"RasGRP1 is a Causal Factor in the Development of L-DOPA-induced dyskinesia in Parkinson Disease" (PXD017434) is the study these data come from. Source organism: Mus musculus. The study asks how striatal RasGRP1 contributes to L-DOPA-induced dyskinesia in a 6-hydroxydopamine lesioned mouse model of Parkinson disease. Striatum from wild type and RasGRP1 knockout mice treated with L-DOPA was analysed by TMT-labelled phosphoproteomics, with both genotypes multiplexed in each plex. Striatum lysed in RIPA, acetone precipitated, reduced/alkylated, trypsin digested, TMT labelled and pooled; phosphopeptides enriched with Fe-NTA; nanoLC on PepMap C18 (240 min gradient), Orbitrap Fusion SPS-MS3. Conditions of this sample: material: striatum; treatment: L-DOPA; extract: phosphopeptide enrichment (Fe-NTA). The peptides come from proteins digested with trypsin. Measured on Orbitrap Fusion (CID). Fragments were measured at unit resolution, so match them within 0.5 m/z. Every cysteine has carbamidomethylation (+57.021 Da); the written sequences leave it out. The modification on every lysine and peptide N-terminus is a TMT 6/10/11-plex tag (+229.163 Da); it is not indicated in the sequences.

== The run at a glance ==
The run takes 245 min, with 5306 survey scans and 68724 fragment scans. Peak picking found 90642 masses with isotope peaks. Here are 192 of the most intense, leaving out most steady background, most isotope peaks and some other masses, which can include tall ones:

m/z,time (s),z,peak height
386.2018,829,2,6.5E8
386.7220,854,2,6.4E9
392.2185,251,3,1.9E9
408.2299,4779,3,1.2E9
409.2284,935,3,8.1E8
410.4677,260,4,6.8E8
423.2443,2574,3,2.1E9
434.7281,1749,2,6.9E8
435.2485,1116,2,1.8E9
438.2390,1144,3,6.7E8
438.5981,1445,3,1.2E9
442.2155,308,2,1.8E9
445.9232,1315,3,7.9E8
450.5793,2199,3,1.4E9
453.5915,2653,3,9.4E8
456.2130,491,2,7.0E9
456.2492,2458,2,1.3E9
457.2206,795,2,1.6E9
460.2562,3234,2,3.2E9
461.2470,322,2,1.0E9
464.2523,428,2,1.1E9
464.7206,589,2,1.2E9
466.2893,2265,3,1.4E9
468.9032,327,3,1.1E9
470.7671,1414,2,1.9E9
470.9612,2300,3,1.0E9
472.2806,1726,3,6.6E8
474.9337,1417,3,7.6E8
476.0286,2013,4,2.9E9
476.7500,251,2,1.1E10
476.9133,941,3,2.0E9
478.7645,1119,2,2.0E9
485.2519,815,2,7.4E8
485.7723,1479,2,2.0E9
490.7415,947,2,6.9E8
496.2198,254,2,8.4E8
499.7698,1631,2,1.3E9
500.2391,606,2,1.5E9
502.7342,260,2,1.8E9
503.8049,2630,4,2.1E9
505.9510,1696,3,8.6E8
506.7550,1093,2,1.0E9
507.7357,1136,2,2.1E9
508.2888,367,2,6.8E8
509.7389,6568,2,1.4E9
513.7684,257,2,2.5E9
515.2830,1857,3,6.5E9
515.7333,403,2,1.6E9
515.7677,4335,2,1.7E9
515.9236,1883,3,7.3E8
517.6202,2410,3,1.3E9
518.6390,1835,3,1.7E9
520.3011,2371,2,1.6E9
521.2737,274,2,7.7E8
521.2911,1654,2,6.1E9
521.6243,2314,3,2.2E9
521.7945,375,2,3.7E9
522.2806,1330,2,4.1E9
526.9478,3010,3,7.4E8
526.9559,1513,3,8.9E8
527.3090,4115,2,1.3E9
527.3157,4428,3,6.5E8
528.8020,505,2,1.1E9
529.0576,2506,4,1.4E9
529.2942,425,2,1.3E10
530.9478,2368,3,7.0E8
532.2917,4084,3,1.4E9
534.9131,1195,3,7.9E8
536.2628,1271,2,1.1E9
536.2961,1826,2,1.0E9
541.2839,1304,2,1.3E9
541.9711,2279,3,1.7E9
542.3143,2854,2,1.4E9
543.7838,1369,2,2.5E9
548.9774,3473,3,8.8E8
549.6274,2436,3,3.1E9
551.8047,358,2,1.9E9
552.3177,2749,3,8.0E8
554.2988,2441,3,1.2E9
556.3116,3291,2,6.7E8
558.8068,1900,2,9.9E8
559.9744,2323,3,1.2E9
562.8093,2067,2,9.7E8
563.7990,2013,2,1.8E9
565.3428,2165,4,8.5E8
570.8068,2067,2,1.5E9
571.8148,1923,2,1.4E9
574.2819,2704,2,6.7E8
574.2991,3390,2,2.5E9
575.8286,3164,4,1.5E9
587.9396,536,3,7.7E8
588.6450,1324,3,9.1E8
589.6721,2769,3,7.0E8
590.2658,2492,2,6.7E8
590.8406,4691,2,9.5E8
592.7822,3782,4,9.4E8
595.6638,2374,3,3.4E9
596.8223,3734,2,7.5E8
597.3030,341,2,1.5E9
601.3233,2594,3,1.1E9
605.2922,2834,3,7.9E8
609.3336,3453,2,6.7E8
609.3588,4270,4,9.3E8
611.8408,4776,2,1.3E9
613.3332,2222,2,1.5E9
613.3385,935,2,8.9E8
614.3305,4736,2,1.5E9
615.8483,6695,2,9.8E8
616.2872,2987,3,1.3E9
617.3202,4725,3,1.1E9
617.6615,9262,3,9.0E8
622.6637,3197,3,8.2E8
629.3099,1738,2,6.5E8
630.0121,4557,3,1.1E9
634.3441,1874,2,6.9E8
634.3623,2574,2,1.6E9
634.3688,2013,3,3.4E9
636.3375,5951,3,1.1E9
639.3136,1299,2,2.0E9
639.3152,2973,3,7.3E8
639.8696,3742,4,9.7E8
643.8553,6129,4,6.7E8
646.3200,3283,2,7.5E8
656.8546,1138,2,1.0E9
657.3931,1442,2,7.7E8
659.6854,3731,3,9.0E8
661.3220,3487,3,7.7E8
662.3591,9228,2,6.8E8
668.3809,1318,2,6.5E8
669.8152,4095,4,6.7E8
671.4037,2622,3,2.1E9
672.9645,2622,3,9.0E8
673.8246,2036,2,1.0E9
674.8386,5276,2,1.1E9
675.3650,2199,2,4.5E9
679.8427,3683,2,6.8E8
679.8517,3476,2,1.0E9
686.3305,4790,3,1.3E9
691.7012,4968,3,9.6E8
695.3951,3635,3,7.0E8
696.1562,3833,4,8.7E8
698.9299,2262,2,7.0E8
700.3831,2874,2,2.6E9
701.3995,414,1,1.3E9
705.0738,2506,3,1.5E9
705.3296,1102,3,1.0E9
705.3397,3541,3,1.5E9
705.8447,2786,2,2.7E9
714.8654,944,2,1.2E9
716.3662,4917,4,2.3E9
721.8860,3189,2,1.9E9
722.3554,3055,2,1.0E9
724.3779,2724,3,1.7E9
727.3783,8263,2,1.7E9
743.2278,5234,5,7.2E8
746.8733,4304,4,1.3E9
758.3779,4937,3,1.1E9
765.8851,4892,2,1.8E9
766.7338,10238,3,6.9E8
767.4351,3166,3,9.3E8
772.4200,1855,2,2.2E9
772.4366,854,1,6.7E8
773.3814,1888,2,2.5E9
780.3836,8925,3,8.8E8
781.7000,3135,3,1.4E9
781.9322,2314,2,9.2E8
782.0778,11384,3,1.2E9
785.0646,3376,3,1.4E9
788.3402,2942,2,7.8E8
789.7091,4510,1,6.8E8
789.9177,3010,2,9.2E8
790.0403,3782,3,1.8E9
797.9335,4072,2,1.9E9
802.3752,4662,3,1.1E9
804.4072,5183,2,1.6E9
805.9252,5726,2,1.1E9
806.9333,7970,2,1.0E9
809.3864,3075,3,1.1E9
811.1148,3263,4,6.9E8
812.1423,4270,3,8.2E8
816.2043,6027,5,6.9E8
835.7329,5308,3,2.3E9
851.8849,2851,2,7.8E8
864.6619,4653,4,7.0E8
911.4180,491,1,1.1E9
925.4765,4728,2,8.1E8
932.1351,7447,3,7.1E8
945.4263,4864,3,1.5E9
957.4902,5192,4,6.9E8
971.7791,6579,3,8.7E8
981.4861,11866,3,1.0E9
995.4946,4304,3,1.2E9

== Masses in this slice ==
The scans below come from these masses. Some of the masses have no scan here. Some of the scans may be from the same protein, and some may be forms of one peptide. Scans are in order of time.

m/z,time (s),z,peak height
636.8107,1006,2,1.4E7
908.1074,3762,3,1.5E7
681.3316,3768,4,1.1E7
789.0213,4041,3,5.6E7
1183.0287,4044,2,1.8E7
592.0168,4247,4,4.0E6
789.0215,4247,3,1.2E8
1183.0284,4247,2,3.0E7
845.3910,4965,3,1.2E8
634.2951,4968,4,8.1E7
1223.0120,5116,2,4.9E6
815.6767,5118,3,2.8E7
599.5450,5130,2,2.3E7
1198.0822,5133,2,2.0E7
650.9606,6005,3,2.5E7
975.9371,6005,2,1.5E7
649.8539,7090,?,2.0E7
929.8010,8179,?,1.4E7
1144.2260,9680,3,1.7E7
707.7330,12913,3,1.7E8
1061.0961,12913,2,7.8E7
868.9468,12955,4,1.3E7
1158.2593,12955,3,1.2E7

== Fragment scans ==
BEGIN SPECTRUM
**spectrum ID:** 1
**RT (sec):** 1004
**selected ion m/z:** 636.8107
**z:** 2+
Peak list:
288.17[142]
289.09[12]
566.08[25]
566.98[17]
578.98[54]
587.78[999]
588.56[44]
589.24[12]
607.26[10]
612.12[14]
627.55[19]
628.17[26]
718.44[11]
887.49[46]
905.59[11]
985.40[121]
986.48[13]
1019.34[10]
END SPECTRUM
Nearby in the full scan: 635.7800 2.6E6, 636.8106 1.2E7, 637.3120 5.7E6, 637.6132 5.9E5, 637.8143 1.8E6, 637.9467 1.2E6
Possible sequences:
1. RTSS[Phospho]EDLR, doubtful
2. RTS[Phospho]SEDLR, doubtful
3. RT[Phospho]SSEDLR, doubtful
Assignments, assuming the first:
mz,ion
288.17,y2 +LR
985.40,b6
887.49,b6-H3PO4
587.78,p-H3PO4(2+)
986.48,b6 13C

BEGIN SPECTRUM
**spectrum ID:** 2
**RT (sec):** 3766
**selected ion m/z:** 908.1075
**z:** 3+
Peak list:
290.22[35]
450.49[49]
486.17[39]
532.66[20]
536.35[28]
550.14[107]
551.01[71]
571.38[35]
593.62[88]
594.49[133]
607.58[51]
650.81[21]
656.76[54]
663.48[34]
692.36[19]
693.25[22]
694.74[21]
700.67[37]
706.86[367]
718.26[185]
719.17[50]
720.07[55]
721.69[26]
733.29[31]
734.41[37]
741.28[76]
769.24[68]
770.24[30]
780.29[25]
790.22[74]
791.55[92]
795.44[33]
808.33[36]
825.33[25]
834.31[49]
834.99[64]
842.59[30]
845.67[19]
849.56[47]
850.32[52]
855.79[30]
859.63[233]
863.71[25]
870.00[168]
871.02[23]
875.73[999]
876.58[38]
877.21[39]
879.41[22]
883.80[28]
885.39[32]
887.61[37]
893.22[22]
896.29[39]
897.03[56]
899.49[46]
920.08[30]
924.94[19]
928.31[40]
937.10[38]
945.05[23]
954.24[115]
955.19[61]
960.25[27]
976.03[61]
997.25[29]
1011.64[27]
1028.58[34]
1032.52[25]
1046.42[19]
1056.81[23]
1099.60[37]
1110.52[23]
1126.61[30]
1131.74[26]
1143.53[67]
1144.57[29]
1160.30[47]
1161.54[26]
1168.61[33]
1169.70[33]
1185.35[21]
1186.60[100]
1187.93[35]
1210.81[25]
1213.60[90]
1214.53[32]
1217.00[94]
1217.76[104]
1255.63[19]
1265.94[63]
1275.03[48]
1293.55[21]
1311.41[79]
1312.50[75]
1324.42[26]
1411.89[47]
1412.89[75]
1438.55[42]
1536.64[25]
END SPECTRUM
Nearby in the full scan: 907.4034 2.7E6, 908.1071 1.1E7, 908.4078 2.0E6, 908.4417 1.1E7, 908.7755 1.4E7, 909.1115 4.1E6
Possible sequences:
1. KLAAGAESPQPASGNS[Phospho]PSEDDR, fairly confident
Assignments:
mz,ion
290.22,y2 +DR
718.26,y6
885.39,y7 +S[Phospho]
1311.41,y12
1536.64,y14 +PQ
842.59,b4
899.49,b5 +G
1099.60,b7 +AE
550.14,b7(2+)
1186.60,b8 +S
593.62,b8(2+)
1411.89,b10 +PQ
706.86,b10(2+)
1217.00,b20(2+)
1213.60,y12-H3PO4
1438.55,y14-H3PO4
954.24,b16-H3PO4(2+)
1110.52,b19-H3PO4(2+)
875.73,p-H3PO4(3+)
719.17,y6 13C
1312.50,y12 13C

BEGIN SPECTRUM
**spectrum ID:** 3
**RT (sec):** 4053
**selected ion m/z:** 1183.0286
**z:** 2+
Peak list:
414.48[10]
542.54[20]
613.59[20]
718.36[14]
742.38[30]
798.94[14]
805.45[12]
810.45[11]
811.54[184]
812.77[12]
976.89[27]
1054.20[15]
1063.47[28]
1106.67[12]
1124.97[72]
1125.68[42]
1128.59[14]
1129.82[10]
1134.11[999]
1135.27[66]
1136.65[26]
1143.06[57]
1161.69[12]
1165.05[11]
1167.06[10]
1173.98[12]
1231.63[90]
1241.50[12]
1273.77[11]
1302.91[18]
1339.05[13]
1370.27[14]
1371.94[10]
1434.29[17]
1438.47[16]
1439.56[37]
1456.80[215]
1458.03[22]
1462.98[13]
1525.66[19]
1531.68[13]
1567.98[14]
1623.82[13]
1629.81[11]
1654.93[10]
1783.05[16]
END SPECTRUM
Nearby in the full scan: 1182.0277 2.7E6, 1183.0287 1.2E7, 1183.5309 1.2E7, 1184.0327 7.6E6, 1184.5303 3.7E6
Possible sequences:
1. LAAGAES[Phospho]PQPASGNSPSEDDR, confident
Assignments:
mz,ion
1063.47,y10
1456.80,y14
542.54,b4
742.38,b6 +AE
1439.56,y14-NH3
1525.66,y15-H3PO4
1654.93,y16-H3PO4
811.54,b7-H3PO4
1462.98,b14-H3PO4
1231.63,y12 or b10
1134.11,p-H3PO4(2+)

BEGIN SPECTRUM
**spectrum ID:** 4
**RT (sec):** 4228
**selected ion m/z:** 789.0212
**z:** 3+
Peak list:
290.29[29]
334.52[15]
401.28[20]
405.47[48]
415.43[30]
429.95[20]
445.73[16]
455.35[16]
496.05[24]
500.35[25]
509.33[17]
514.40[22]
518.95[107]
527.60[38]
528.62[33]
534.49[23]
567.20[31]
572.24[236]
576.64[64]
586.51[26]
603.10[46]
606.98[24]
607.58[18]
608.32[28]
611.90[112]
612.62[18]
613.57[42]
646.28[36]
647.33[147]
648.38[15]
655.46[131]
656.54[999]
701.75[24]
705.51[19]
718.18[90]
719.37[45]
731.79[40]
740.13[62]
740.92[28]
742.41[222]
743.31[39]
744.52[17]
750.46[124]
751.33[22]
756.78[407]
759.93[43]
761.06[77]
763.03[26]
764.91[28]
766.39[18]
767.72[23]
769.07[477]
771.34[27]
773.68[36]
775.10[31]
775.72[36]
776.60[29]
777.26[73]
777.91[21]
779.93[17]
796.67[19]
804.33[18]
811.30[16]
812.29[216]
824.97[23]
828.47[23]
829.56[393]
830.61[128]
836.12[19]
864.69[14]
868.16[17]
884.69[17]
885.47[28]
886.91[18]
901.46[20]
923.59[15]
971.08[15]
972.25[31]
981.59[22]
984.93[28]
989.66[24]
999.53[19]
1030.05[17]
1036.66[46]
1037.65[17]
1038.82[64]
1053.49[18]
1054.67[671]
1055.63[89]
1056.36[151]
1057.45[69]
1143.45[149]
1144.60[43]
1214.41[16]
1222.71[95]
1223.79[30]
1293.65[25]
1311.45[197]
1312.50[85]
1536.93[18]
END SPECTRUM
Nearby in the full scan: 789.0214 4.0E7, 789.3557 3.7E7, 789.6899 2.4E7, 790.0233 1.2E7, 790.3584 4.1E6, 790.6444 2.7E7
Relative to scan 2, this peptide measures about 357.26 Da lighter. The peaks in common include scan 2's y2, y6 and y12. Shifted by that mass: scan 2's b7 to 742.41 (b6 here), b8 to 829.56 (b7 here), b10 to 1054.67 (b9 here).
Possible sequences:
1. LAAGAESPQPASGNS[Phospho]PSEDDR, confident
Assignments:
mz,ion
290.29,y2 +DR
718.18,y6
500.35,y8(2+) +NS[Phospho]
1056.36,y9 +G
1143.45,y10 +S
572.24,y10(2+)
1214.41,y11 +A
1311.45,y12 +P
656.54,y12(2+)
769.07,y14(2+) +PQ
812.29,y15(2+) +S
742.41,b6
829.56,b7 +S
1054.67,b9 +PQ
1222.71,b11 +PA
611.90,b11(2+)
655.46,b12(2+) +S
647.33,y12-H2O(2+)
1036.66,b9-H2O
989.66,b19-H3PO4(2+)
514.40,a4
756.78,p-H3PO4(3+)
719.37,y6 13C
743.31,b6 13C
830.61,b7 13C
1037.65,b9-H2O 13C
1055.63,b9 13C
1057.45,y9 13C
1144.60,y10 13C
1223.79,b11 13C
1312.50,y12 13C

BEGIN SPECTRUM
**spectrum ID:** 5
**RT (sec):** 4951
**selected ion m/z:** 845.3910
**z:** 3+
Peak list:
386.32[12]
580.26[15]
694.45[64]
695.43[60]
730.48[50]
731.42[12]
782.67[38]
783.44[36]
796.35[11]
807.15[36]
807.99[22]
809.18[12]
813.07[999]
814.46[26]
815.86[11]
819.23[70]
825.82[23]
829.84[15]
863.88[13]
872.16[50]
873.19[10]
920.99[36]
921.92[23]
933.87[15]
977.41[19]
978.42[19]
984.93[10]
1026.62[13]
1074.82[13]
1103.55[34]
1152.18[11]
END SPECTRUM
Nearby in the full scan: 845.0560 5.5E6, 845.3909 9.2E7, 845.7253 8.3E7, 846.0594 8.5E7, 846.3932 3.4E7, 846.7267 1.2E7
Possible sequences:
1. RPWPQHQCS[Phospho]APADLGYEGR, fairly confident
Assignments:
mz,ion
694.45,y6
920.99,b13(2+)
730.48,b10-H3PO4(2+)
814.46,b12-H3PO4(2+)
872.16,b13-H3PO4(2+)
813.07,p-H3PO4(3+)

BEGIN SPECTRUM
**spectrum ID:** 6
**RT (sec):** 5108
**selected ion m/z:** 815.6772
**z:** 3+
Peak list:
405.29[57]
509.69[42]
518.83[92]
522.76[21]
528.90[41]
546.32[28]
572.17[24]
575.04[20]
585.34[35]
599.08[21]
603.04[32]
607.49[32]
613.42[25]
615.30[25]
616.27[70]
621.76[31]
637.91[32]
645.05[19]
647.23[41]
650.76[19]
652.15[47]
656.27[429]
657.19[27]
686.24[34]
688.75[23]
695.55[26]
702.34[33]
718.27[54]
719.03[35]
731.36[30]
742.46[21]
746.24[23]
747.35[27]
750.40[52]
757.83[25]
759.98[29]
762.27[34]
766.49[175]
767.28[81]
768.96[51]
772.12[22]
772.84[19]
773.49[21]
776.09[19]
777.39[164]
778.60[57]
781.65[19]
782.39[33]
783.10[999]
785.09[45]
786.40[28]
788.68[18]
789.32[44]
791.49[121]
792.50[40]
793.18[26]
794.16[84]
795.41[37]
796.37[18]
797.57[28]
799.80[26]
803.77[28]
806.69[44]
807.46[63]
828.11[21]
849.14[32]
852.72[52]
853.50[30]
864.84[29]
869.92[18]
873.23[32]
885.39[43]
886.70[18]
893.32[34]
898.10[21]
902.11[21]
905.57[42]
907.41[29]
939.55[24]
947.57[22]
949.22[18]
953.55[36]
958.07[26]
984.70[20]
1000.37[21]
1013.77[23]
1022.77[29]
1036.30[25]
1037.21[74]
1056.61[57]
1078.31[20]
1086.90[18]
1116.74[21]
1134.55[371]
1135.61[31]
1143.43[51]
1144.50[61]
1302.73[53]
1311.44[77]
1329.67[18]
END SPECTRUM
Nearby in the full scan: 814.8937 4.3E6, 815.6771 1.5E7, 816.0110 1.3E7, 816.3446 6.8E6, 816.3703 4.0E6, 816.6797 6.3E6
Relative to scan 4, this peptide measures about 79.97 Da heavier. Shared peaks include that scan's b6, y6, y10, y12 and y12(2+). Shifted by that mass: scan 4's b9 to 1134.55, b11 to 1302.73.
Possible sequences:
1. LAAGAES[Phospho]PQPASGNS[Phospho]PSEDDR, fairly confident
Assignments:
mz,ion
405.29,y3 +DDR
718.27,y6 +PSE
885.39,y7 +S[Phospho]
1143.43,y10 +SGN
1311.44,y12 +PA
656.27,y12(2+)
613.42,b5
742.46,b6 +E
1134.55,b9 +S[Phospho]PQ
1302.73,b11 +PA
518.83,b9-H3PO4(2+)
783.10,p-H3PO4(3+)
1135.61,b9 13C

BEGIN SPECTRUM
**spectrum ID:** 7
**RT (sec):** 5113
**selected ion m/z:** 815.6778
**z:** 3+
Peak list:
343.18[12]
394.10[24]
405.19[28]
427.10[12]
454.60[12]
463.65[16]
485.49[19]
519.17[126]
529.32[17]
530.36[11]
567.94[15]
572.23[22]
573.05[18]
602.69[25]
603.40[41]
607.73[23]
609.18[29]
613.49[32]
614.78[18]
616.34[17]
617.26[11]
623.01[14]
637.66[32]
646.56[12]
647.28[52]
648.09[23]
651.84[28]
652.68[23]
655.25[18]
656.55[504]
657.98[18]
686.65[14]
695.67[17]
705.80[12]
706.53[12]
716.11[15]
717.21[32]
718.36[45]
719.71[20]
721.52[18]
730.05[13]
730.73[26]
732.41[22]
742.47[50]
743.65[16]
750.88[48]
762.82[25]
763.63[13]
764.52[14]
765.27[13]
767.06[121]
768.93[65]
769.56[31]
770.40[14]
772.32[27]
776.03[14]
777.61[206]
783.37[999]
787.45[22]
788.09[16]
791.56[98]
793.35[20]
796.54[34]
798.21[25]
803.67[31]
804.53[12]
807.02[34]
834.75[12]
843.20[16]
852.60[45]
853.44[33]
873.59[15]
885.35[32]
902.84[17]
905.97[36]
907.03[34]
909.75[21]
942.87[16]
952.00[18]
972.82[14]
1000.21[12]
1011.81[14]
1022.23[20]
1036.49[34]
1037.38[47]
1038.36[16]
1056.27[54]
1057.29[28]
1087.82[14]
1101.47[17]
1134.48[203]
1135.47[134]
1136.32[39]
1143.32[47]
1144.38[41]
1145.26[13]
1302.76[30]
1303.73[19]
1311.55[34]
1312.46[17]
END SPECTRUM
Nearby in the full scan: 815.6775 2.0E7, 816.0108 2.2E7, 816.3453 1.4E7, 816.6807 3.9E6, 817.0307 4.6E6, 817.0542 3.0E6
Same precursor as scan 6 and at about the same time. The peaks in common include scan 6's b9, b11, y3, y6, y7, y10, y12 and y12(2+).
Possible sequences:
1. LAAGAES[Phospho]PQPASGNS[Phospho]PSEDDR, fairly confident
2. LAAGAES[Phospho]PQPASGNSPS[Phospho]EDDR, doubtful
Assignments, assuming the first:
mz,ion
405.19,y3 +DDR
718.36,y6 +PSE
885.35,y7 +S[Phospho]
1056.27,y9 +GN
1143.32,y10 +S
572.23,y10(2+)
1311.55,y12 +PA
656.55,y12(2+)
768.93,y14(2+) +PQ
613.49,b5
742.47,b6 +E
1134.48,b9 +S[Phospho]PQ
1302.76,b11 +PA
651.84,b11(2+)
787.45,y7-H3PO4
1036.49,b9-H3PO4
519.17,b9-H3PO4(2+)
783.37,p-H3PO4(3+)
743.65,b6 13C
1057.29,y9 13C
1135.47,b9 13C
1144.38,y10 13C
1303.73,b11 13C
1312.46,y12 13C

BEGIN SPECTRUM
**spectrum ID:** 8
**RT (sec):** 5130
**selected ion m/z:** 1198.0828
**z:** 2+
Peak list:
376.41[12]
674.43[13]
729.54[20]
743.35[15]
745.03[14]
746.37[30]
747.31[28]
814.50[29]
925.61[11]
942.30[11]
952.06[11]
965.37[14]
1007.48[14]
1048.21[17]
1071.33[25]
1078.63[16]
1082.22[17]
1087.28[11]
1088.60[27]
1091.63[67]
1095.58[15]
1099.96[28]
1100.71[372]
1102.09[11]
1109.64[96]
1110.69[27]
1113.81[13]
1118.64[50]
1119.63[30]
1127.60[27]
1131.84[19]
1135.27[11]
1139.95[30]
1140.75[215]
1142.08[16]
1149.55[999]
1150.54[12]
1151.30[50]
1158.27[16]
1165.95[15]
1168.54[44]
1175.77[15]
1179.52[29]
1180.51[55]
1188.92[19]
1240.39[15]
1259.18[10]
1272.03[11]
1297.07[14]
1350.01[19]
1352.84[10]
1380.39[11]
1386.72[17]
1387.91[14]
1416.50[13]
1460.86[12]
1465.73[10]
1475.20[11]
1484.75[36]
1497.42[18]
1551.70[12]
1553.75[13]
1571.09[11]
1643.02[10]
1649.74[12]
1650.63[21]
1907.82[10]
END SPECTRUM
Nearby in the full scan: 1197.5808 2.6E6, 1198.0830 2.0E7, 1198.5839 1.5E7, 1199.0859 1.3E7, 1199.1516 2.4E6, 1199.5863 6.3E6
Possible sequences:
1. SKS[Phospho]APTS[Phospho]PCDQELK, leaning
2. SKSAPT[Phospho]S[Phospho]PCDQELK, doubtful
3. S[Phospho]KSAPTS[Phospho]PCDQELK, doubtful
Assignments, assuming the first:
mz,ion
746.37,y4
1118.64,y7 +PCD
1100.71,y7-H2O
814.50,b4-H3PO4
1179.52,b7-H3PO4
1551.70,b10-H3PO4
1149.55,p-H3PO4(2+)
1119.63,y7 13C

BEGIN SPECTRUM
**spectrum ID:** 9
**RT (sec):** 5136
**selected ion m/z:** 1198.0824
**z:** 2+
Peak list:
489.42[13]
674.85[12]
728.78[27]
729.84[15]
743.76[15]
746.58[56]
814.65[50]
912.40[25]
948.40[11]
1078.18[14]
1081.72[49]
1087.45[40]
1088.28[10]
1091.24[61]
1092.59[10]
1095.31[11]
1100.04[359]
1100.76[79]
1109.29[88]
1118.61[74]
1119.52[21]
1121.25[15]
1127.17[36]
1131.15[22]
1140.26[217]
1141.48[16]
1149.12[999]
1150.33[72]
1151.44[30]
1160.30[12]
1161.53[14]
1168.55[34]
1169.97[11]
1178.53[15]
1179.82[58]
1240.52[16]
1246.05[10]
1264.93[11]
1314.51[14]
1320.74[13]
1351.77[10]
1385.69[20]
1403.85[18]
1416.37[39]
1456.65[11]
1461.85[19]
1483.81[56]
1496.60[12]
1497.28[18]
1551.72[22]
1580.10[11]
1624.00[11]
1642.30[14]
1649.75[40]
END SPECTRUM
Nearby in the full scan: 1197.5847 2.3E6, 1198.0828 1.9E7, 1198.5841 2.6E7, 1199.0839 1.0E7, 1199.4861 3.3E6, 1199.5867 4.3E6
Possible sequences:
1. SKS[Phospho]APTS[Phospho]PCDQELK, tentative
2. S[Phospho]KSAPTS[Phospho]PCDQELK, doubtful
3. SKS[Phospho]APT[Phospho]SPCDQELK, doubtful
Assignments, assuming the first:
mz,ion
746.58,y4
1118.61,y7 +PCD
1483.81,y10 +PTS[Phospho]
912.40,b4
1649.75,b10
1100.76,y7-H2O
1385.69,y10-H3PO4
814.65,b4-H3PO4
1179.82,b7-H3PO4
1551.72,b10-H3PO4
1149.12,p-H3PO4(2+)
1119.52,y7 13C

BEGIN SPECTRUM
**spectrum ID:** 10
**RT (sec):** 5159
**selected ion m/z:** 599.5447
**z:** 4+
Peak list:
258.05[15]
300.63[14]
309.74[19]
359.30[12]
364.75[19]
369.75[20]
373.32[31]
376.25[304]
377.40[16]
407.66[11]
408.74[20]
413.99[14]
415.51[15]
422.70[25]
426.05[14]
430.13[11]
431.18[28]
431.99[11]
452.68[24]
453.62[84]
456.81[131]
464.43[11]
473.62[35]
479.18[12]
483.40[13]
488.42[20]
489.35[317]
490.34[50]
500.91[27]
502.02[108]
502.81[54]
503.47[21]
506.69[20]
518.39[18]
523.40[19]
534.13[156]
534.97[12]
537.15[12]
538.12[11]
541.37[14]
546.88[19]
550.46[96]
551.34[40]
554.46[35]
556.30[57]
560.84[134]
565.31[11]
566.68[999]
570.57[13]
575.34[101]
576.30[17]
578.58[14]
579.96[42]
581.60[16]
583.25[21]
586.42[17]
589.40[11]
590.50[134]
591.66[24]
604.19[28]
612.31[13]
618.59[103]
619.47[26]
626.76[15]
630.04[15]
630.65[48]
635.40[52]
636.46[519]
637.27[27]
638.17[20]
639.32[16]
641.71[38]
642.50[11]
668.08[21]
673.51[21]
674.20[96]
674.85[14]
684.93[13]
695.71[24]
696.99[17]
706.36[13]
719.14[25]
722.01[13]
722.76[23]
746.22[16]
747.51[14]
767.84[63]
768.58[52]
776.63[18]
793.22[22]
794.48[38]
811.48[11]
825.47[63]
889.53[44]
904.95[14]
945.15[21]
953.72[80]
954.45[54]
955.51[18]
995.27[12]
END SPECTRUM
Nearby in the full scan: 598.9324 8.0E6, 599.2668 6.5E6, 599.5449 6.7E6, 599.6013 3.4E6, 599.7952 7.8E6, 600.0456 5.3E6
Possible sequences:
1. SKS[Phospho]APTS[Phospho]PCDQELK, tentative
2. S[Phospho]KSAPTS[Phospho]PCDQELK, doubtful
3. SKS[Phospho]APT[Phospho]SPCDQELK, doubtful
Assignments, assuming the first:
mz,ion
376.25,y1 +K
489.35,y2 +L
618.59,y3 +E
674.20,b2 +SK
767.84,b9(2+)
825.47,b10(2+) +D
889.53,b11(2+) +Q
953.72,b12(2+) +E
590.50,b7-H3PO4(2+)
719.14,b9-H3PO4(2+)
575.34,p-H3PO4(4+)
377.40,y1 13C
490.34,y2 13C
619.47,y3 13C

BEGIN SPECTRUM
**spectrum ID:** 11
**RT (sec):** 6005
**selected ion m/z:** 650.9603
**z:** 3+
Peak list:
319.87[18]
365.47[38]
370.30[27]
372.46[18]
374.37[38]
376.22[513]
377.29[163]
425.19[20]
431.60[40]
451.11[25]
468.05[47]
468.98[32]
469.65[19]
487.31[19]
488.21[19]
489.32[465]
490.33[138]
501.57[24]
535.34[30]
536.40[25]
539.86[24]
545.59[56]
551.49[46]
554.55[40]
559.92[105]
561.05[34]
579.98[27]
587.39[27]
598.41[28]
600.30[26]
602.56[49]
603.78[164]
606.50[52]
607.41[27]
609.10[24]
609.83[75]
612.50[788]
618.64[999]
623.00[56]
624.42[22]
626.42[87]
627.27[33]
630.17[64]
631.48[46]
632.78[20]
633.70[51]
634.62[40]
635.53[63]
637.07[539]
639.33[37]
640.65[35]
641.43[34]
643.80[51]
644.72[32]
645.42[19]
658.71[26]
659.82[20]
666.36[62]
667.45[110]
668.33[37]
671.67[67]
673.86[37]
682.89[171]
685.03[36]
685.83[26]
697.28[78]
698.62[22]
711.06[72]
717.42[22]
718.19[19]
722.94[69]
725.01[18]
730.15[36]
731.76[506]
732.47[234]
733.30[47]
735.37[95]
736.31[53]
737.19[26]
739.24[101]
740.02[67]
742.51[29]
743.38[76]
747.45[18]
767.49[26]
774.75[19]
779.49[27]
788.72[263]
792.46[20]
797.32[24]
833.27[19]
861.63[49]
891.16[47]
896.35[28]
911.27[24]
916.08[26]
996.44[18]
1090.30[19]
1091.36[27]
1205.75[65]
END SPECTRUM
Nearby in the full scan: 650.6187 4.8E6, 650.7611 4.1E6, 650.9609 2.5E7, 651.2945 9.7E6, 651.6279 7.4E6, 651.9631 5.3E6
Possible sequences:
1. S[Phospho]APTS[Phospho]PCDQELK, fairly confident
2. SAPT[Phospho]S[Phospho]PCDQELK, doubtful
Assignments, assuming the first:
mz,ion
376.22,y1 +K
489.32,y2 +L
861.63,y5 +DQE
559.92,y7(2+) +PC
666.36,b4
667.45,b9(2+)
731.76,b10(2+) +E
788.72,b11(2+) +L
370.30,b2-H3PO4
735.37,b5-H3PO4
682.89,b10-H3PO4(2+)
739.24,b11-H3PO4(2+)
618.64,p-H3PO4(3+)
377.29,y1 13C
490.33,y2 13C
736.31,b5-H3PO4 13C

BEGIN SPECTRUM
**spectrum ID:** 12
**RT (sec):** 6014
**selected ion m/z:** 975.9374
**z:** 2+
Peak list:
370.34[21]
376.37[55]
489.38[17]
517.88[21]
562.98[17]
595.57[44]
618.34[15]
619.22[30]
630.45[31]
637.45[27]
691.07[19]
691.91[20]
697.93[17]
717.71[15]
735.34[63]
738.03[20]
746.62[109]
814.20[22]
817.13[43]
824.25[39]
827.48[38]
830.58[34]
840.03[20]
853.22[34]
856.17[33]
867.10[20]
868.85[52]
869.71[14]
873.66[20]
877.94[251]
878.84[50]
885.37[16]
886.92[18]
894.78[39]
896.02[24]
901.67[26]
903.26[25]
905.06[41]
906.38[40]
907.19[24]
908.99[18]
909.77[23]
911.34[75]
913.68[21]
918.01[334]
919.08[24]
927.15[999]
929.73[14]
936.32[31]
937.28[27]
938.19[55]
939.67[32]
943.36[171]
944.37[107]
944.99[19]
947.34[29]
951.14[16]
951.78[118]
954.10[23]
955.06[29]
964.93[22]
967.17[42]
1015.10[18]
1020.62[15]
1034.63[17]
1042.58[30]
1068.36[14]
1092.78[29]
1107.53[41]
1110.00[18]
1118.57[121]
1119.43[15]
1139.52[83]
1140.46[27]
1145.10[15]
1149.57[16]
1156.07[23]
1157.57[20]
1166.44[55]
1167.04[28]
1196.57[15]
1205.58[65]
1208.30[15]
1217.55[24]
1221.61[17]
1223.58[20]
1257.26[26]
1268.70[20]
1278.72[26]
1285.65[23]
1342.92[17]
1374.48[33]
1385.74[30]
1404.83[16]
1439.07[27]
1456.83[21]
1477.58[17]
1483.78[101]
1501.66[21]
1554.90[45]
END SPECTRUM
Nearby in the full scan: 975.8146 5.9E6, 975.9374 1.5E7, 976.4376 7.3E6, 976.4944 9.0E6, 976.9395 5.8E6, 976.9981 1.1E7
Possible sequences:
1. S[Phospho]APTS[Phospho]PCDQELK, fairly confident
Assignments:
mz,ion
376.37,y1 +K
746.62,y4 +QEL
1118.57,y7 +PCD
1285.65,y8 +S[Phospho]
1483.78,y10 +PT
1554.90,y11 +A
1205.58,b8
1385.74,y10-H3PO4
1456.83,y11-H3PO4
370.34,b2-H3PO4
735.34,b5-H3PO4
1107.53,b8-H3PO4
927.15,p-H3PO4(2+)
967.17,p-H2O(2+)
1119.43,y7 13C

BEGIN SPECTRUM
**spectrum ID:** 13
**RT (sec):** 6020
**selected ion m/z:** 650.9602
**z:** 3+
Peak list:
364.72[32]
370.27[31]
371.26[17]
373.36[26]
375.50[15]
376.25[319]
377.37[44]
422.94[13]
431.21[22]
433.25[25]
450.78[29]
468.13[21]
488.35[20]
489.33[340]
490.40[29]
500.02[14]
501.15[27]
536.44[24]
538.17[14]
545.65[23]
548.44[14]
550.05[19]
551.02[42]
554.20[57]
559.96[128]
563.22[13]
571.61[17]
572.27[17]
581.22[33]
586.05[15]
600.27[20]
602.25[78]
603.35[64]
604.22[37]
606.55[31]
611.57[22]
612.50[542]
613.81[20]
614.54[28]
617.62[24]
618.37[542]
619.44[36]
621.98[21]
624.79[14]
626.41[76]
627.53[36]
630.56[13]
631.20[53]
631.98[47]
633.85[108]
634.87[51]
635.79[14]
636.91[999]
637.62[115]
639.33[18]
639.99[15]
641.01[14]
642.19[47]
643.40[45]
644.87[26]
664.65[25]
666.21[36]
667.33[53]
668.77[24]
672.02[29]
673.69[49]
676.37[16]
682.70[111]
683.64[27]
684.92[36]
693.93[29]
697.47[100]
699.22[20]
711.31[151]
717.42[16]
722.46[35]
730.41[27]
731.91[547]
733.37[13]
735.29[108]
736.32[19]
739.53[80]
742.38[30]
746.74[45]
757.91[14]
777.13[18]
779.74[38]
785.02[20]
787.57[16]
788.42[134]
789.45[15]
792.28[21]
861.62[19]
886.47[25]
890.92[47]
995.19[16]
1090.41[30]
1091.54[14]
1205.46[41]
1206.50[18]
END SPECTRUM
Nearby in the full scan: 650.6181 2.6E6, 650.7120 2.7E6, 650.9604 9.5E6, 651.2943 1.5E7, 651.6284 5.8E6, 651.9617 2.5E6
The same precursor as scan 11 and at about the same time. Recurring here: that scan's b4, b10(2+), b11(2+), y1, y2 and y7(2+).
Possible sequences:
1. S[Phospho]APTS[Phospho]PCDQELK, fairly confident
2. SAPT[Phospho]S[Phospho]PCDQELK, doubtful
Assignments, assuming the first:
mz,ion
376.25,y1 +K
489.33,y2 +L
559.96,y7(2+)
742.38,y10(2+) +PTS[Phospho]
468.13,b2 +S[Phospho]A
666.21,b4 +PT
1090.41,b7 +S[Phospho]PC
1205.46,b8 +D
731.91,b10(2+) +QE
788.42,b11(2+) +L
370.27,b2-H3PO4
735.29,b5-H3PO4
682.70,b10-H3PO4(2+)
377.37,y1 13C
490.40,y2 13C
736.32,b5-H3PO4 13C
1091.54,b7 13C
1206.50,b8 13C

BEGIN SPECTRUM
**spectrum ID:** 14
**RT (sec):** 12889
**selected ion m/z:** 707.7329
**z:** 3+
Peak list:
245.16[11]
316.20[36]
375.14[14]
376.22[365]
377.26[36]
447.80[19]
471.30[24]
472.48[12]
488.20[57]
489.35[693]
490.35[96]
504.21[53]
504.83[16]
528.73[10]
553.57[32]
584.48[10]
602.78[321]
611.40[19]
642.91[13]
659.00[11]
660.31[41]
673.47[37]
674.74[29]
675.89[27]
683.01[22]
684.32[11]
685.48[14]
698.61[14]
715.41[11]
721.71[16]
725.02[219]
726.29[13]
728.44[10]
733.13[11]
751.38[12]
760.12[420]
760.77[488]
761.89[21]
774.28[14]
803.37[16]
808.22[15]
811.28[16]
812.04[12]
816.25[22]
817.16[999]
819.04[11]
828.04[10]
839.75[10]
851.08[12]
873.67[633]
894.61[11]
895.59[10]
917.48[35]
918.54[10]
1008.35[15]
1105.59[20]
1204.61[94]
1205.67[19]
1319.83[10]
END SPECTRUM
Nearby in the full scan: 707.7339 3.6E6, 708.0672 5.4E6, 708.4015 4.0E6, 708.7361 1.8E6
Possible sequences:
1. EEPILT[Phospho]LVDEAIIK, confident
Assignments:
mz,ion
376.22,y1 +K
489.35,y2 +I
673.47,y4 +AI
917.48,y6 +DE
488.20,b2 +EE
1105.59,b7
1204.61,b8 +V
602.78,b8(2+)
660.31,b9(2+) +D
725.02,b10(2+) +E
760.77,b11(2+) +A
817.16,b12(2+) +I
873.67,b13(2+) +I
471.30,y2-H2O
504.21,b7-H3PO4(2+)
377.26,y1 13C
490.35,y2 13C
918.54,y6 13C
1205.67,b8 13C

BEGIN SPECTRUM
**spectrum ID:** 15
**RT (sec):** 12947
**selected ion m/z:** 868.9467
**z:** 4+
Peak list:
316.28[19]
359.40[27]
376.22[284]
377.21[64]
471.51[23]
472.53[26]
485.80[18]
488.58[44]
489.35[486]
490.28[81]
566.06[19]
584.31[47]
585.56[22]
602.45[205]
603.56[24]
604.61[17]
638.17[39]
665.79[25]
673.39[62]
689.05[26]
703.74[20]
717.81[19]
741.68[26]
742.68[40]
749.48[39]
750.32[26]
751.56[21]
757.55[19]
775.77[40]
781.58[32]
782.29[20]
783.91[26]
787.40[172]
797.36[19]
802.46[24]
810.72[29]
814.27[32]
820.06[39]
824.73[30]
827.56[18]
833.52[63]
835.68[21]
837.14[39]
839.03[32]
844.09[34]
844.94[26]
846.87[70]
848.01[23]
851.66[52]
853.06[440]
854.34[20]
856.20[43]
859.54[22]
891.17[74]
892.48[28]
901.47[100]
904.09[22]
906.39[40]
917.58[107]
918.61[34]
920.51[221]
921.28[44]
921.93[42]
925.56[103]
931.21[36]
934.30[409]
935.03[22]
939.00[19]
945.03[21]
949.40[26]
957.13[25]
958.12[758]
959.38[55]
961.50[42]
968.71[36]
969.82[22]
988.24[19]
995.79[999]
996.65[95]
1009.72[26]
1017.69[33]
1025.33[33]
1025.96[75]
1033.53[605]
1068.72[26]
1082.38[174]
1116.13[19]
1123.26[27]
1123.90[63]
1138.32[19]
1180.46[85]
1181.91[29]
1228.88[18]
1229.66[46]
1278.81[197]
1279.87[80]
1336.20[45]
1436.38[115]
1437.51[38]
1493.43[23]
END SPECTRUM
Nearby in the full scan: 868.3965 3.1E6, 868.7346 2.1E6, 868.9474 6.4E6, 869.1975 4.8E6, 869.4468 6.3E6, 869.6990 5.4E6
Compared with scan 14, the neutral mass is about 1351.58 Da heavier. The peaks in common include scan 14's y1, y2, y4 and y6. Moved by the same mass, divided by the ion's charge: scan 14's b9(2+) to 1336.20 (b20(2+) here), b11(2+) to 1436.38 (b22(2+) here).
Possible sequences:
1. DVNNFDQDFTREEPILT[Phospho]LVDEAIIK, fairly confident
Assignments:
mz,ion
376.22,y1 +K
489.35,y2 +I
602.45,y3 +I
673.39,y4 +A
917.58,y6 +DE
934.30,b6
920.51,b13(2+)
1082.38,b16(2+) +PIL
1336.20,b20(2+)
1436.38,b22(2+) +EA
1180.46,b18-H3PO4(2+)
1229.66,b19-H3PO4(2+)
1278.81,b19(2+) or y20-H3PO4(2+)
377.21,y1 13C
490.28,y2 13C
603.56,y3 13C
918.61,y6 13C

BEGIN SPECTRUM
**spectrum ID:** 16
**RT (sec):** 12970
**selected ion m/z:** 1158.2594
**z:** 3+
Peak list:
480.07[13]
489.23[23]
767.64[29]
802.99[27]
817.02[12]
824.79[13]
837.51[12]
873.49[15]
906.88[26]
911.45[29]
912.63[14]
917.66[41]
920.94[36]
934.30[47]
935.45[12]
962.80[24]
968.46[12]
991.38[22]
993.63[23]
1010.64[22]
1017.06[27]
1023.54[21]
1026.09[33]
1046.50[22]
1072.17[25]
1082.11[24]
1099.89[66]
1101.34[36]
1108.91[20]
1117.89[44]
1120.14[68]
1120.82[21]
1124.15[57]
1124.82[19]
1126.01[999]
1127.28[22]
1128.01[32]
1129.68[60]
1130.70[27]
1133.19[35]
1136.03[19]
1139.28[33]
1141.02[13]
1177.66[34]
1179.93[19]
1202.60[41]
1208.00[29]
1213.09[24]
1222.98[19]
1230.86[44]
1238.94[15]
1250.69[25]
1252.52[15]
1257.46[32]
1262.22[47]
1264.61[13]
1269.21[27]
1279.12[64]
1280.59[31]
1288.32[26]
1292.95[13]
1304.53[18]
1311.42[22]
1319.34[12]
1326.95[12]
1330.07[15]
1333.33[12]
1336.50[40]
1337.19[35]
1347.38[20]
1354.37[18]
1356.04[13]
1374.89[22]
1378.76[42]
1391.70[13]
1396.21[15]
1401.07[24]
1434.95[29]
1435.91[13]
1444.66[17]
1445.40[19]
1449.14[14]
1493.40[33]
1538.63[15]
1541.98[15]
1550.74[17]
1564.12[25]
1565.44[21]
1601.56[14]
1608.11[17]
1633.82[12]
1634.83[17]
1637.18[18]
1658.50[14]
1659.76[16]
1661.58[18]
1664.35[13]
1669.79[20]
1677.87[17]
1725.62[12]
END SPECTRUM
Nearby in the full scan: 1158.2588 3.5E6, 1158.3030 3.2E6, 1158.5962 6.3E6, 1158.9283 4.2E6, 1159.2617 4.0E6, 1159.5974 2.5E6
Possible sequences:
1. DVNNFDQDFT[Phospho]REEPILTLVDEAIIK, tentative
2. DVNNFDQDFTREEPILT[Phospho]LVDEAIIK, tentative
Assignments, assuming the first:
mz,ion
917.66,y6
1230.86,y9 +TLV
1177.66,b8
1099.89,y17-H3PO4(2+)
911.45,b13-H3PO4(2+)
1126.01,p-H3PO4(3+)

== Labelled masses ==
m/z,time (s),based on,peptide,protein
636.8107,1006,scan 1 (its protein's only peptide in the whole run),RTSS[Phospho]EDLR (site uncertain),Slain2 (rests on one peptide)
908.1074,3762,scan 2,KLAAGAESPQPASGNS[Phospho]PSEDDR,Prkce
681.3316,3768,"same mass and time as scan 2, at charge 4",KLAAGAESPQPASGNS[Phospho]PSEDDR,Prkce
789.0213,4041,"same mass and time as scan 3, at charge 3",LAAGAES[Phospho]PQPASGNSPSEDDR,Prkce
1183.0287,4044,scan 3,LAAGAES[Phospho]PQPASGNSPSEDDR,Prkce
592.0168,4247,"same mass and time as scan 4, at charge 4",LAAGAESPQPASGNS[Phospho]PSEDDR,Prkce
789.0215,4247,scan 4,LAAGAESPQPASGNS[Phospho]PSEDDR,Prkce
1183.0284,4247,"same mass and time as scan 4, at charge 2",LAAGAESPQPASGNS[Phospho]PSEDDR,Prkce
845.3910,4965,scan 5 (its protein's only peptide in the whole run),RPWPQHQCS[Phospho]APADLGYEGR,Ppm1e (rests on one peptide)
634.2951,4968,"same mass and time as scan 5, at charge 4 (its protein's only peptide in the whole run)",RPWPQHQCS[Phospho]APADLGYEGR,Ppm1e (rests on one peptide)
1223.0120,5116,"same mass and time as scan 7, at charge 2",LAAGAES[Phospho]PQPASGNS[Phospho]PSEDDR (site uncertain),Prkce
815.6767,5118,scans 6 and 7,LAAGAES[Phospho]PQPASGNS[Phospho]PSEDDR,Prkce
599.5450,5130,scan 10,SKS[Phospho]APTS[Phospho]PCDQELK (site uncertain),Prkce
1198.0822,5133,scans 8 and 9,SKS[Phospho]APTS[Phospho]PCDQELK (site uncertain),Prkce
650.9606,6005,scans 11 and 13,S[Phospho]APTS[Phospho]PCDQELK (site uncertain),Prkce
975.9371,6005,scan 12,S[Phospho]APTS[Phospho]PCDQELK,Prkce
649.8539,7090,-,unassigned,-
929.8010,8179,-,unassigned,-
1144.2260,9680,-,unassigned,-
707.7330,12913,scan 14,EEPILT[Phospho]LVDEAIIK,Prkce
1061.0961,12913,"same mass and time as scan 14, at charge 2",EEPILT[Phospho]LVDEAIIK,Prkce
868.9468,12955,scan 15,DVNNFDQDFTREEPILT[Phospho]LVDEAIIK,Prkce
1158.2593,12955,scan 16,DVNNFDQDFT[Phospho]REEPILTLVDEAIIK (site uncertain),Prkce

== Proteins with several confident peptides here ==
- Scans 2, 3, 4, 6, 7, 8, 9, 10, 11, 12, 13, 14, 15 and 16: 6 peptides of Protein kinase C epsilon type (Prkce, P16054). These scans cover residues 322-357 and 694-718 of its 737 residues.